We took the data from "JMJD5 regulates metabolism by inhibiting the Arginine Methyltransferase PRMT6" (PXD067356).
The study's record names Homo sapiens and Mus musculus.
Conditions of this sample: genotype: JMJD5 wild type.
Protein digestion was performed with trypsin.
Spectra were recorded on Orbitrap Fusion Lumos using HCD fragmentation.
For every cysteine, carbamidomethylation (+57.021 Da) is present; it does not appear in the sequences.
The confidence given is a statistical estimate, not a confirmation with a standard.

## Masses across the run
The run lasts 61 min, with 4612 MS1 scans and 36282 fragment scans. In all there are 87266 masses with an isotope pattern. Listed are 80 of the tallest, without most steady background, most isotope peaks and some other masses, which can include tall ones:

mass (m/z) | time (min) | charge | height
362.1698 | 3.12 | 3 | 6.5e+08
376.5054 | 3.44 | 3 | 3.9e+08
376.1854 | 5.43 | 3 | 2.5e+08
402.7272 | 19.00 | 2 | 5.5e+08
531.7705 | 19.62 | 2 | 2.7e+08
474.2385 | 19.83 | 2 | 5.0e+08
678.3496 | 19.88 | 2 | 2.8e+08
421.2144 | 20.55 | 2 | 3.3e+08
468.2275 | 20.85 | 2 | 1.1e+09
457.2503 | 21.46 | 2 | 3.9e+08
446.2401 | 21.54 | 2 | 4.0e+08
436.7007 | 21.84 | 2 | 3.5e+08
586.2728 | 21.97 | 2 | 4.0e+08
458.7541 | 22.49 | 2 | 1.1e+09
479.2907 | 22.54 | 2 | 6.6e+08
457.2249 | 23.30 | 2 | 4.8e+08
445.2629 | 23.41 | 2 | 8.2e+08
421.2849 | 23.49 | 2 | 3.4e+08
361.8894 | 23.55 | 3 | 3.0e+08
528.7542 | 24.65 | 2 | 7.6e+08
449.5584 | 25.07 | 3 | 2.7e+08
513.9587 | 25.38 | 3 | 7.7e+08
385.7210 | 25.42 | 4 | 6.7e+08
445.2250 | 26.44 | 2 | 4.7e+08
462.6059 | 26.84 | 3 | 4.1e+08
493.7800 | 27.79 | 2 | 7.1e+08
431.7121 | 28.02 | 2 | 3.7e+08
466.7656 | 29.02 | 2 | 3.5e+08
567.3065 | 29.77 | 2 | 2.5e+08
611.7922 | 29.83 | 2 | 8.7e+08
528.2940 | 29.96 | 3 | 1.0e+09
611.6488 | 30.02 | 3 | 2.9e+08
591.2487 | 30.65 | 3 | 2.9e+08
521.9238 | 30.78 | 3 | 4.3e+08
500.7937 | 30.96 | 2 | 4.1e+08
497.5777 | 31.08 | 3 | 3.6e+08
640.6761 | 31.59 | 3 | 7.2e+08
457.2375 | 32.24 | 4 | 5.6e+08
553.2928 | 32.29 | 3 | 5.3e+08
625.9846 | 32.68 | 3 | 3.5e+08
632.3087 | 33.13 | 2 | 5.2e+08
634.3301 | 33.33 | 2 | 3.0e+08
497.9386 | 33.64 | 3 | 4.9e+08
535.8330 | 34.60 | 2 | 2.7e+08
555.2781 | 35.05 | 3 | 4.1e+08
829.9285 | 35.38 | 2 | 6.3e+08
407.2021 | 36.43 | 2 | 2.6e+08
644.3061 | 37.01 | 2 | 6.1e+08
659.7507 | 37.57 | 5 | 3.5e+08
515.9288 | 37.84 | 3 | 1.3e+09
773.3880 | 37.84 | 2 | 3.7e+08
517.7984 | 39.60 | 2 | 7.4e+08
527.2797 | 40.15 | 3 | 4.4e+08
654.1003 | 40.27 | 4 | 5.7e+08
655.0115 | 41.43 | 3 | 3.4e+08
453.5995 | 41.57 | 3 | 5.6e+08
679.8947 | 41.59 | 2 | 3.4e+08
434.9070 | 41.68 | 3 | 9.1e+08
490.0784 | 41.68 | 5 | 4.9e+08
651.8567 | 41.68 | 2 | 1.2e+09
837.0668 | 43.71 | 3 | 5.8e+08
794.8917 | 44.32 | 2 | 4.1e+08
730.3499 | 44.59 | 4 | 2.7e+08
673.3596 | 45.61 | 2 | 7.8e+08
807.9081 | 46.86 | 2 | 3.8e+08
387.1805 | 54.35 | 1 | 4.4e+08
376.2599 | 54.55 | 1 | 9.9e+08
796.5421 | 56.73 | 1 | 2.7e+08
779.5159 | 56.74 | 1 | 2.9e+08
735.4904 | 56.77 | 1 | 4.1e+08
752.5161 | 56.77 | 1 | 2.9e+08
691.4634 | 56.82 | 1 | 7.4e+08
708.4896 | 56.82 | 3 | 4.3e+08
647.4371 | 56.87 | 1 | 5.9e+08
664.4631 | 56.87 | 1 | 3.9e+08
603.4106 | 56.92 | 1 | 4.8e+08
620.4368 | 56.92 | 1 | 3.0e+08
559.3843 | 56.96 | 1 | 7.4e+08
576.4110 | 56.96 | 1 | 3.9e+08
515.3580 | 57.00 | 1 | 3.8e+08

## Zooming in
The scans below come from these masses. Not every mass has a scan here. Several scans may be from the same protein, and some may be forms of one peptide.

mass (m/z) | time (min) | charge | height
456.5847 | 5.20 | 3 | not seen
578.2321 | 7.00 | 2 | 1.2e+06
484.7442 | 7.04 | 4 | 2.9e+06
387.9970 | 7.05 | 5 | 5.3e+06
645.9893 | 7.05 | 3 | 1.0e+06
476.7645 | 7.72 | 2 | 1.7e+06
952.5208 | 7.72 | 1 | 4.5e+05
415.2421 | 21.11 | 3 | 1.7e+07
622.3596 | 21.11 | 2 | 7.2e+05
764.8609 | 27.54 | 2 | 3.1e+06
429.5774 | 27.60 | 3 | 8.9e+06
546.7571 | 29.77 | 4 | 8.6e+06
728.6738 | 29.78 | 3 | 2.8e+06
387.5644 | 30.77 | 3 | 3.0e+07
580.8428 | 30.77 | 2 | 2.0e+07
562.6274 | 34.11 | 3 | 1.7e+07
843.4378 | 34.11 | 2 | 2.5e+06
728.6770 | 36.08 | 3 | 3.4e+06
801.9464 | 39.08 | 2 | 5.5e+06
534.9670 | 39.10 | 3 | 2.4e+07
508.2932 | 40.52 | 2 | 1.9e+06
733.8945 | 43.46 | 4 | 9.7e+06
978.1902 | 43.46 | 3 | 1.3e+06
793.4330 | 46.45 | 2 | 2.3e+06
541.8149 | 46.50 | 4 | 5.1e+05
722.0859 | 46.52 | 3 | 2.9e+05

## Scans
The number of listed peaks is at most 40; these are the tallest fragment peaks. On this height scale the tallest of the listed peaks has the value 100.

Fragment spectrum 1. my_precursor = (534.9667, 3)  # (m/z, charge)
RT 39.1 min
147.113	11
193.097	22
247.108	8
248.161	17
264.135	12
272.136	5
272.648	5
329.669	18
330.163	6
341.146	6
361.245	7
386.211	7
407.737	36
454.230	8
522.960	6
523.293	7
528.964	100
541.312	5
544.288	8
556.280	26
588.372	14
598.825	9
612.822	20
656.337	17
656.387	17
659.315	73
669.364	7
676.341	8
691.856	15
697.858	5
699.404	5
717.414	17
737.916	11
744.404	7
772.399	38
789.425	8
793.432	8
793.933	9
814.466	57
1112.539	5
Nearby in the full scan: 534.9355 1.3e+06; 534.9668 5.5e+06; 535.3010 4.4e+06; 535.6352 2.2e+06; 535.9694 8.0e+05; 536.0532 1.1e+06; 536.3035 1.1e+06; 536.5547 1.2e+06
Proposed peptide: QYLRDLPENLLTK (confidence 0.99)
Peak labels: 147.113 y1 | 248.161 y2 | 264.135 a2 | 272.136 internal-RD | 272.648 b4-NH3++ | 329.669 b5-H2O++ | 330.163 b5-NH3++ | 341.146 internal-PEN | 361.245 y3 | 386.211 b6-H2O++ | 407.737 y7++ | 454.230 internal-LPEN | 528.964 p-H2O+++ | 544.288 b4-NH3 | 556.280 b9-H2O++ | 588.372 y5 | 612.822 b10-H2O++ | 656.387 y11++ | 659.315 b5-NH3 | 669.364 b11-H2O++ | 676.341 b5 | 699.404 y6-H2O | 717.414 y6 | 737.916 y12++ | 772.399 b6-NH3 | 789.425 b6 | 814.466 y7 | 1112.539 b9-NH3

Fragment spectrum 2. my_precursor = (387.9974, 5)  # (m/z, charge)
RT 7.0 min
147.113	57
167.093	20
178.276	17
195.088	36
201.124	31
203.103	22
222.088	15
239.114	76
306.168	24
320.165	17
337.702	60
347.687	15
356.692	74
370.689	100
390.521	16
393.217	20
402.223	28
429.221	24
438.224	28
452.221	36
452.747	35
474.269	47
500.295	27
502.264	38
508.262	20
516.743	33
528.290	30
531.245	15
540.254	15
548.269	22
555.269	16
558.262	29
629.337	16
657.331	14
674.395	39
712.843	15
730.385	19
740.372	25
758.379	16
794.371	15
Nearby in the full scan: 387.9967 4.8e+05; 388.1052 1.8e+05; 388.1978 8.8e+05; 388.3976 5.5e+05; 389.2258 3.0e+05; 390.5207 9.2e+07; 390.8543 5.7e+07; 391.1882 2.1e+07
Proposed peptide: THHRAHYETEGSRGAVK (confidence 0.90)
Peak labels: 147.113 y1 | 239.114 b2 | 337.702 y7++ | 370.689 b6++ | 393.217 y8-H2O++ | 402.223 y8++ | 452.221 b7++ | 452.747 y9++ | 502.264 internal-HHRA | 508.262 y10-H2O++ | 516.743 b8++ | 558.262 b9-H2O++ | 674.395 y7 | 740.372 b6

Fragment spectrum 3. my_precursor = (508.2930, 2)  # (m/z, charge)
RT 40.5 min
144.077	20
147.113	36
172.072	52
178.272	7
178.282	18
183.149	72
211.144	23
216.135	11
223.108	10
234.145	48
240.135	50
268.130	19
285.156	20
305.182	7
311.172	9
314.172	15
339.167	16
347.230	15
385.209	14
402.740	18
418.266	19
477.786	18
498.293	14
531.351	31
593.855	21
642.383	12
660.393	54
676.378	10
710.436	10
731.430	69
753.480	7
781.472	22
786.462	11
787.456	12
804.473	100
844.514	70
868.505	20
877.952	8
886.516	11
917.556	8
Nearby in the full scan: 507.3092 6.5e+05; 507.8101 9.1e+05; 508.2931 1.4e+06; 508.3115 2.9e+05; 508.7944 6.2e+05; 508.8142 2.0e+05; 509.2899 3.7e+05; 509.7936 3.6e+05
Proposed peptide: unassigned

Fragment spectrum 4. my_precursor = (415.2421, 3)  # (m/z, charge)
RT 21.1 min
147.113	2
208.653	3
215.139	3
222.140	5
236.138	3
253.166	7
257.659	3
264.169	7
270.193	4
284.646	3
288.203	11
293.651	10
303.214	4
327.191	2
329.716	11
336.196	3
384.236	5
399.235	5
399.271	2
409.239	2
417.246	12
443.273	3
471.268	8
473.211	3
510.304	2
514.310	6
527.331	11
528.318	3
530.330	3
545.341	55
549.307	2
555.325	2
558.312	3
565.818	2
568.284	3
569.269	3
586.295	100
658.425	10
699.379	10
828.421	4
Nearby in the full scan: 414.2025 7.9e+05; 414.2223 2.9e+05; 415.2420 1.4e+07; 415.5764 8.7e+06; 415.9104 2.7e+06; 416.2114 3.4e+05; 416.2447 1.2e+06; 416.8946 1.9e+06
Proposed peptide: LRNSDIELRK (confidence 0.99)
Peak labels: 147.113 y1 | 208.653 y3++ | 236.138 b4++ | 253.166 b2-NH3 | 264.169 y4-H2O++ | 270.193 b2 | 284.646 b5-H2O++ | 293.651 b5++ | 303.214 y2 | 329.716 y5++ | 384.236 b3 | 399.235 internal-ELR | 399.271 y3-NH3 | 409.239 p-H2O+++ | 443.273 a4 | 471.268 b4 | 473.211 internal-RNSD | 527.331 y4-H2O | 528.318 y4-NH3 | 545.341 y4 | 549.307 b9++ | 565.818 y9++ | 568.284 b5-H2O | 569.269 b5-NH3 | 586.295 b5 | 658.425 y5 | 699.379 b6 | 828.421 b7

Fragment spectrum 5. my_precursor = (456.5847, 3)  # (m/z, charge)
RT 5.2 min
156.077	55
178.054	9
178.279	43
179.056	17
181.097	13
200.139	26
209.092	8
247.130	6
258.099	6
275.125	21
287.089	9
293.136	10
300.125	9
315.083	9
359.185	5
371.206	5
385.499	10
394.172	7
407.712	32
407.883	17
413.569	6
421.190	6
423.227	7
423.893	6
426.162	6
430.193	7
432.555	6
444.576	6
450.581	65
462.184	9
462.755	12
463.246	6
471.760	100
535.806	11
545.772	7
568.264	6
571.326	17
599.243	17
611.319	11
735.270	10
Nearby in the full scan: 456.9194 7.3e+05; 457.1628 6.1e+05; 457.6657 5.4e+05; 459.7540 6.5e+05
Proposed peptide: EPAKPSPSRDRK (confidence 0.90)
Peak labels: 209.092 b2-H2O | 371.206 y6-NH3++ | 413.569 y11+++ | 450.581 p-H2O+++ | 462.755 y8-H2O++ | 463.246 y8-NH3++ | 471.760 y8++ | 535.806 y9++ | 571.326 y10++ | 611.319 b11++

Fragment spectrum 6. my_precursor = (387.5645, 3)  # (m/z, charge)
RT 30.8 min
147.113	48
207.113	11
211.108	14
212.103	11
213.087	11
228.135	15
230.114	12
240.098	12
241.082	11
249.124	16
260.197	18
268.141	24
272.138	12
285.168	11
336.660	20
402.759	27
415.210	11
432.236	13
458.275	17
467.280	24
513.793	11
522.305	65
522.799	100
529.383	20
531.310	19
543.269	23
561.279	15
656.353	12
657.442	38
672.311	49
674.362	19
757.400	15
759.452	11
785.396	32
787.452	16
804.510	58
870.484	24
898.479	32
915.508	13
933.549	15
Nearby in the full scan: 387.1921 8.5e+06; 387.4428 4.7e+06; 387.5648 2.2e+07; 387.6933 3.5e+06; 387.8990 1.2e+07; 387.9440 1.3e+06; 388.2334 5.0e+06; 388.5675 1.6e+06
Proposed peptide: VQEFQRLLK (confidence 0.99)
Peak labels: 147.113 y1 | 211.108 b2-NH3 | 228.135 b2 | 260.197 y2 | 285.168 internal-QR | 402.759 y6++ | 432.236 internal-FQR | 458.275 y7-H2O++ | 467.280 y7++ | 522.305 y8-H2O++ | 522.799 y8-NH3++ | 529.383 y4 | 531.310 y8++ | 561.279 internal-EFQR | 657.442 y5 | 804.510 y6 | 933.549 y7

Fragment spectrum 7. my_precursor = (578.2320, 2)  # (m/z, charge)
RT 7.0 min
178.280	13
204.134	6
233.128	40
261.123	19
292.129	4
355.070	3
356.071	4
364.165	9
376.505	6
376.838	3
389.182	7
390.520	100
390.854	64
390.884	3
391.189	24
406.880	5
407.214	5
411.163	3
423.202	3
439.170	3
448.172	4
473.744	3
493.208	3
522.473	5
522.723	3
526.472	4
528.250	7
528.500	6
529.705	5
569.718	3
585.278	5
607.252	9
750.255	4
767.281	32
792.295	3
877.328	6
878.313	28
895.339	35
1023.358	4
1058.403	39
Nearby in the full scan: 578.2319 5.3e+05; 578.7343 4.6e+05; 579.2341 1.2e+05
Proposed peptide: PYQCNECGK (confidence 0.90)
Peak labels: 204.134 y2 | 233.128 a2 | 261.123 b2 | 292.129 internal-YQ | 364.165 y3 | 389.182 b3 | 439.170 y7-H2O++ | 448.172 y7++ | 493.208 y4 | 529.705 y8++ | 569.718 p-NH3++ | 607.252 y5 | 750.255 y6-NH3 | 767.281 y6 | 792.295 b6 | 877.328 y7-H2O | 878.313 y7-NH3 | 895.339 y7 | 1058.403 y8

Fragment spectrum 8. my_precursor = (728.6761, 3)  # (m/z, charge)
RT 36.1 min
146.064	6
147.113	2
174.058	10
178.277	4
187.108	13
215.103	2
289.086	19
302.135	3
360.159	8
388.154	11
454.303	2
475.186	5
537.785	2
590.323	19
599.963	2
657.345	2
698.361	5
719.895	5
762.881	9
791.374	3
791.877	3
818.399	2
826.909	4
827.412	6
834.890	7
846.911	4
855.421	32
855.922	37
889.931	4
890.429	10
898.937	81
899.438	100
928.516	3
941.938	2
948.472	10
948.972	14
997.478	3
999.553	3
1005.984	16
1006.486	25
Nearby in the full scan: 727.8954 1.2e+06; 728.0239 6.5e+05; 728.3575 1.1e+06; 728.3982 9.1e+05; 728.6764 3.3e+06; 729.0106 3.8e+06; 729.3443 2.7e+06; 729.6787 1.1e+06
Proposed peptide: [Acetyl]-MDVSGQETDWRSTAFRQK (confidence 0.99)
Peak labels: 146.064 a1 | 147.113 y1 | 174.058 b1 | 187.108 internal-VS | 215.103 internal-DV | 289.086 b2 | 302.135 internal-DVS | 360.159 a3 | 388.154 b3 | 475.186 b4 | 590.323 y9++ | 698.361 y11++ | 762.881 y12++ | 818.399 y13-NH3++ | 826.909 y13++ | 827.412 y13++ 13C | 846.911 y14-NH3++ | 855.421 y14++ | 855.922 y14++ 13C | 889.931 y15-H2O++ | 890.429 y15-NH3++ | 898.937 y15++ | 899.438 y15++ 13C | 948.472 y16++ | 948.972 y16++ 13C | 997.478 y17-NH3++ | 1005.984 y17++ | 1006.486 y17++ 13C

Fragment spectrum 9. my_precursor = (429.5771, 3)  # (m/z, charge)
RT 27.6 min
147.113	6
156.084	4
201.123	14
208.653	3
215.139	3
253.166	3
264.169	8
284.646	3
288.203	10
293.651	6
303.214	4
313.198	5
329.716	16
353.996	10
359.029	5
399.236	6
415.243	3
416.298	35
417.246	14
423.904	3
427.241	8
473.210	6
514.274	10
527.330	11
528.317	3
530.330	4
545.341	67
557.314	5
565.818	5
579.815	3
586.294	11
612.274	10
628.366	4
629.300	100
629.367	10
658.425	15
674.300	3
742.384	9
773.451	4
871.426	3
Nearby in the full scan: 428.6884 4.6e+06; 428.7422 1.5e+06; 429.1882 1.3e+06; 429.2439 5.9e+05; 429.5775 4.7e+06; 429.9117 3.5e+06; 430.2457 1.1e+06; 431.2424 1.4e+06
Relative to scan 4, the neutral mass is about 43.00 Da heavier. The peaks in common include scan 4's y1, y2, y3++, y4, y5, y5++ and y9++. Shifted by that mass: scan 4's b2 to 313.198, b3 to 427.241, b4 to 514.274, b5 to 629.300, b6 to 742.384.
Proposed peptide: [Carbamyl]-LRNSDIELRK (confidence 0.90)
Peak labels: 147.113 y1 | 208.653 y3++ | 264.169 y4-H2O++ | 303.214 y2 | 313.198 b2 | 329.716 y5++ | 399.236 internal-ELR | 416.298 y3 | 423.904 p-NH3+++ | 427.241 b3 | 473.210 internal-RNSD | 514.274 b4 | 527.330 y4-H2O | 528.317 y4-NH3 | 545.341 y4 | 565.818 y9++ | 612.274 b5-NH3 | 629.300 b5 | 658.425 y5 | 742.384 b6 | 773.451 y6 | 871.426 b7

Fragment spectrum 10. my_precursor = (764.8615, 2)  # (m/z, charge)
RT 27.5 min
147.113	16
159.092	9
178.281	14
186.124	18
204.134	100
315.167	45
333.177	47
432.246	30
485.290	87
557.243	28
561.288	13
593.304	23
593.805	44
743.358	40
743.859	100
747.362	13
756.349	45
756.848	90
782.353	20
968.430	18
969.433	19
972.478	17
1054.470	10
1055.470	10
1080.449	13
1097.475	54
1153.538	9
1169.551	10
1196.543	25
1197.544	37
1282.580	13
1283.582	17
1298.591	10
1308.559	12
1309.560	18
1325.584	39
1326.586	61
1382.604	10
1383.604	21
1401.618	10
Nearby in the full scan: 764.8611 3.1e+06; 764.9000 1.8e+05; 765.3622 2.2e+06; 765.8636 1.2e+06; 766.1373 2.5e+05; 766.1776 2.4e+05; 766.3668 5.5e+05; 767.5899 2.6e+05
Proposed peptide: [Carbamyl]-GQDGRPQWEVEGK (confidence 0.85)
Peak labels: 147.113 y1 | 159.092 immonium W | 186.124 y2-H2O | 204.134 y2 | 315.167 y3-H2O | 333.177 y3 | 432.246 y4 | 557.243 b5 | 561.288 y5 | 593.304 y10++ | 747.362 y6 | 756.349 p-NH3++ | 782.353 b7 | 968.430 b8 | 969.433 b8 13C | 972.478 y8 | 1080.449 b9-NH3 | 1097.475 b9 | 1196.543 b10 | 1197.544 b10 13C | 1308.559 b11-NH3 | 1309.560 b11-NH3 13C | 1325.584 b11 | 1326.586 b11 13C | 1382.604 b12

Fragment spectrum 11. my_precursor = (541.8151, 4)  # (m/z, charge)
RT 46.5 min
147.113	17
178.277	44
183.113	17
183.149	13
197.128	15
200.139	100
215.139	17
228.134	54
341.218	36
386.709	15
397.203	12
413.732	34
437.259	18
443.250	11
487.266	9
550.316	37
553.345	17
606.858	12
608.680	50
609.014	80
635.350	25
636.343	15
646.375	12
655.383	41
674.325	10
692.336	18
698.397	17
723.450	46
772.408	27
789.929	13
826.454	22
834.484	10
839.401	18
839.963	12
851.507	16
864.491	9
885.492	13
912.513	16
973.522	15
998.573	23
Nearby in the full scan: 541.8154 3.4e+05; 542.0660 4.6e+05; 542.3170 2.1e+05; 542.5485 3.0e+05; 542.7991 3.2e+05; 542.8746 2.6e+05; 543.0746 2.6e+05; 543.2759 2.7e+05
Proposed peptide: NLIPFRPSIQFQGLHGLVK (confidence 0.90)
Peak labels: 147.113 y1 | 200.139 a2 | 228.134 b2 | 341.218 b3 | 553.345 y5 | 608.680 y16+++ | 609.014 y16+++ 13C | 646.375 y17+++ | 698.397 internal-PFRPSI | 723.450 y7 | 834.484 y8-NH3 | 851.507 y8 | 912.513 y16++ | 998.573 y9

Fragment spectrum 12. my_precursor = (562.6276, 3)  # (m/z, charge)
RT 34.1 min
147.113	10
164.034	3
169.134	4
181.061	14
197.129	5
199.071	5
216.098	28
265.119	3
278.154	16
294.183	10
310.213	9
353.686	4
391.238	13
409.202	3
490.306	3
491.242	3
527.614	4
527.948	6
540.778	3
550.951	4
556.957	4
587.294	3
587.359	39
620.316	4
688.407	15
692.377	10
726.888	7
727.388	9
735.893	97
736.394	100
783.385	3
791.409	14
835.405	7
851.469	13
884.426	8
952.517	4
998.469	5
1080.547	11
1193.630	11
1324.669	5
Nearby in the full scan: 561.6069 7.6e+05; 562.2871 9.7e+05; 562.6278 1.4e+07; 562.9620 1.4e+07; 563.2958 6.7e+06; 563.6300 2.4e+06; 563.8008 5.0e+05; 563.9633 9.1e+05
Proposed peptide: SQSQRFTYTPVLMK (confidence 0.99)
Peak labels: 147.113 y1 | 169.134 internal-PV-CO | 197.129 internal-PV | 199.071 b2-NH3 | 216.098 b2 | 265.119 internal-TY | 278.154 y2 | 294.183 y5++ | 310.213 internal-PVL | 391.238 y3 | 409.202 b7-H2O++ | 490.306 y4 | 556.957 p-NH3+++ | 587.294 b5 | 587.359 y5 | 688.407 y6 | 692.377 y11++ | 726.888 y12-H2O++ | 727.388 y12-H2O++ 13C | 735.893 y12++ | 736.394 y12++ 13C | 791.409 y13-NH3++ | 835.405 b7 | 851.469 y7 | 952.517 y8 | 998.469 b8

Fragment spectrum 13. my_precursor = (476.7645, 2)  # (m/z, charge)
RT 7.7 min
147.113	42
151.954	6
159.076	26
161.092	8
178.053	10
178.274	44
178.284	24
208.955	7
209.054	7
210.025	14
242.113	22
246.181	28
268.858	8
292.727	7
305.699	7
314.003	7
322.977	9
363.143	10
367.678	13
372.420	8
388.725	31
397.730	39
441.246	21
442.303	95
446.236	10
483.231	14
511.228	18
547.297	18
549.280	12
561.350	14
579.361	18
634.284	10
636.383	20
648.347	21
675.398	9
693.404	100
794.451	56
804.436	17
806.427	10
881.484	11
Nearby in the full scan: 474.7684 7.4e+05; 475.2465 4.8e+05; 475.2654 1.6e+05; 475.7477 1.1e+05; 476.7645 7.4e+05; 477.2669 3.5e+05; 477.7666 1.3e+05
Proposed peptide: ASTGGHPVVK (confidence 0.99)
Peak labels: 147.113 y1 | 159.076 b2 | 242.113 b3-H2O | 246.181 y2 | 388.725 y8-H2O++ | 397.730 y8++ | 441.246 y9++ | 442.303 y4 | 483.231 a6 | 511.228 b6 | 579.361 y5 | 636.383 y6 | 693.404 y7 | 794.451 y8 | 881.484 y9

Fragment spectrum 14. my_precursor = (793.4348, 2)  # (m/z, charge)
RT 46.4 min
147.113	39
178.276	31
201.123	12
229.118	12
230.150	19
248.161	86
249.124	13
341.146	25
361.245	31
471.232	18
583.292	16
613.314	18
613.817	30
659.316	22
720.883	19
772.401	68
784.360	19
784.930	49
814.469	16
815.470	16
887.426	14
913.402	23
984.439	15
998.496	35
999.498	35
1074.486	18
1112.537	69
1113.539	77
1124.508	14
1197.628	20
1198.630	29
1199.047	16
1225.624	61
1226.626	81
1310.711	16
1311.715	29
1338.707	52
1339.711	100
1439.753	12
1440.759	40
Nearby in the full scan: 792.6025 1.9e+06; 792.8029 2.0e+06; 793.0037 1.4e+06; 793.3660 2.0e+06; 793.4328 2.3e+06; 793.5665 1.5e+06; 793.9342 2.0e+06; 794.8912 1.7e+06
Compared with scan 1, the neutral mass is about 17.02 Da lighter. Recurring here: scan 1's y1, y2, y3 and y7. Moved by the same mass: scan 1's b5 to 659.316, b6 to 772.401.
Proposed peptide: [Gln->pyro-Glu]-QYLRDLPENLLTK (confidence 0.99)
Peak labels: 147.113 y1 | 201.123 internal-DL-CO | 229.118 internal-DL | 230.150 y2-H2O | 248.161 y2 | 341.146 internal-PEN | 361.245 y3 | 613.314 b10++ | 659.316 b5 | 772.401 b6 | 814.469 y7 | 815.470 y7 13C | 998.496 b8 | 999.498 b8 13C | 1112.537 b9 | 1113.539 b9 13C | 1197.628 a10 | 1198.630 a10 13C | 1225.624 b10 | 1226.626 b10 13C | 1310.711 a11 | 1338.707 b11 | 1439.753 b12
Apparently also in the isolation window: ARENPSEEAQNLVEFTDEEGYGRYLDLHDCYLK (5+, m/z 792.97): 471.232 b4 | 583.292 y4 | 784.360 b7 | 913.402 b8 | 984.439 b9

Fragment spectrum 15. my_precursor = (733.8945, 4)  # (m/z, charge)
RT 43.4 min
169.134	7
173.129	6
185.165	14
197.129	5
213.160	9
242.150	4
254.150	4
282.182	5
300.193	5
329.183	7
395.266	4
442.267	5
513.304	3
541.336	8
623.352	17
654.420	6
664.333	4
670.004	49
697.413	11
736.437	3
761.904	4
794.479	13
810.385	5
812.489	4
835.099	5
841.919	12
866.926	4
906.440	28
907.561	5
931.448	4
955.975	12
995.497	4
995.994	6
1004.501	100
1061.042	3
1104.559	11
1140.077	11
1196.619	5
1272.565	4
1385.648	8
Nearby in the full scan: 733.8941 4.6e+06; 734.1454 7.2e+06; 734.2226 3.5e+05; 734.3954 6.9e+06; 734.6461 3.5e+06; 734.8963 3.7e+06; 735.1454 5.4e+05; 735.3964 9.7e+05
Proposed peptide: VLSLQIASIPVECSQRSAQELPHIEK (confidence 0.99)
Peak labels: 169.134 internal-PV-CO | 185.165 a2 | 197.129 internal-PV | 213.160 b2 | 242.150 internal-LQ | 282.182 b3-H2O | 300.193 b3 | 329.183 internal-SLQ | 395.266 b4-H2O | 442.267 internal-LSLQ | 541.336 b5 | 623.352 y5 | 654.420 b6 | 670.004 y17+++ | 736.437 y6 | 761.904 y13++ | 794.479 b8-H2O | 812.489 b8 | 841.919 y14++ | 906.440 y15++ | 907.561 b9-H2O | 955.975 y16++ | 995.497 y17-H2O++ | 995.994 y17-NH3++ | 1004.501 y17++ | 1061.042 y18++ | 1104.559 y19++ | 1140.077 y20++ | 1196.619 y21++

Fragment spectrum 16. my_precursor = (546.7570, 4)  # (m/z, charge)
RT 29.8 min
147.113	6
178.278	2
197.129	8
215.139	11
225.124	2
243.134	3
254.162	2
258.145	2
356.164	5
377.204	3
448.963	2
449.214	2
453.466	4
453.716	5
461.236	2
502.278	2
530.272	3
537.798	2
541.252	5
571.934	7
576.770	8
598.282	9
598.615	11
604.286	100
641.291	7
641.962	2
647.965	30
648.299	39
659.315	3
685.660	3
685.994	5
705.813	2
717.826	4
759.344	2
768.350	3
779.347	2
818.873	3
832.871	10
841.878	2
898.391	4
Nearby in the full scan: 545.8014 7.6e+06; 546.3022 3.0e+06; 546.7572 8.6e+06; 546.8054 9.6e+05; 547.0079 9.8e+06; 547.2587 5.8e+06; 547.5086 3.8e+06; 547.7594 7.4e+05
Proposed peptide: ELMPRFEEACGRTTETEK (confidence 0.99)
Peak labels: 147.113 y1 | 215.139 a2 | 225.124 b2-H2O | 243.134 b2 | 254.162 internal-PR | 258.145 y2-H2O | 356.164 b3-H2O | 377.204 y3 | 453.466 y15++++ | 453.716 y15++++ 13C | 461.236 y8++ | 530.272 internal-PRFE | 541.252 y9++ | 571.934 y14+++ | 576.770 y10++ | 604.286 y15+++ | 641.291 y11++ | 647.965 y16+++ | 648.299 y16+++ 13C | 659.315 internal-PRFEE | 685.660 y17+++ | 685.994 y17+++ 13C | 705.813 y12++ | 779.347 y13++

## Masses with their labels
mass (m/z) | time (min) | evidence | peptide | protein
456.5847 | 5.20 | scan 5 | EPAKPSPSRDRK | RALBP1
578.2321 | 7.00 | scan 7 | PYQCNECGK | ZSCAN26 (or a close relative)
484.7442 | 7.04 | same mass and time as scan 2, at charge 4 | THHRAHYETEGSRGAVK | NFATC3
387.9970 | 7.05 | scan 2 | THHRAHYETEGSRGAVK | NFATC3
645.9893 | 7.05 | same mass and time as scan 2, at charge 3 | THHRAHYETEGSRGAVK | NFATC3
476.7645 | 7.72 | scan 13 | ASTGGHPVVK | NFATC3
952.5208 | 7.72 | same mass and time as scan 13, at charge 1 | ASTGGHPVVK | NFATC3
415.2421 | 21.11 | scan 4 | LRNSDIELRK | NFATC3 (or a close relative)
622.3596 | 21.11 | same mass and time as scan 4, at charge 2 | LRNSDIELRK | NFATC3 (or a close relative)
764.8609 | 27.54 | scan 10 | [Carbamyl]-GQDGRPQWEVEGK | NFATC3
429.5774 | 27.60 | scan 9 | [Carbamyl]-LRNSDIELRK | NFATC3 (or a close relative)
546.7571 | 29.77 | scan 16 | ELMPRFEEACGRTTETEK | RALBP1
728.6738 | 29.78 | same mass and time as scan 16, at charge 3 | ELMPRFEEACGRTTETEK | RALBP1
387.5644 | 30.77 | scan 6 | VQEFQRLLK | RALBP1
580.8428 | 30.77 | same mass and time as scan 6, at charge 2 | VQEFQRLLK | RALBP1
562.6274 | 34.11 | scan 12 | SQSQRFTYTPVLMK | NFATC3
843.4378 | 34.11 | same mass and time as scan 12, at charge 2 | SQSQRFTYTPVLMK | NFATC3
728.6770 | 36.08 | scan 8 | [Acetyl]-MDVSGQETDWRSTAFRQK | MED15
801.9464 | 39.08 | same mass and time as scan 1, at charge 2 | QYLRDLPENLLTK | RALBP1
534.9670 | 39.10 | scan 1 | QYLRDLPENLLTK | RALBP1
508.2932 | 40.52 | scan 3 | no label | -
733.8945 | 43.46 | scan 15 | VLSLQIASIPVECSQRSAQELPHIEK | NFATC3
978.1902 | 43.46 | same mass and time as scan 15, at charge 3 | VLSLQIASIPVECSQRSAQELPHIEK | NFATC3
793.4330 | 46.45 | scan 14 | [Gln->pyro-Glu]-QYLRDLPENLLTK | RALBP1
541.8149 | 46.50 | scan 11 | NLIPFRPSIQFQGLHGLVK | ELL2
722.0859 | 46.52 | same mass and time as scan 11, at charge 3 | NLIPFRPSIQFQGLHGLVK | ELL2

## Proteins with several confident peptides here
- Scans 1, 5, 6, 14 and 16: 4 peptides of RalA-binding protein 1 (RALBP1, Q15311). These scans cover residues 269-308 and 640-651 of its 655 residues.
- Scans 2, 4, 9, 10, 12, 13 and 15: 6 peptides of Nuclear factor of activated T-cells, cytoplasmic 3 (NFATC3, Q12968). These scans cover residues 441-467, 543-552, 579-604, 637-649 and 690-703 of its 1075 residues. 1 of the peptides could also come from a close relative.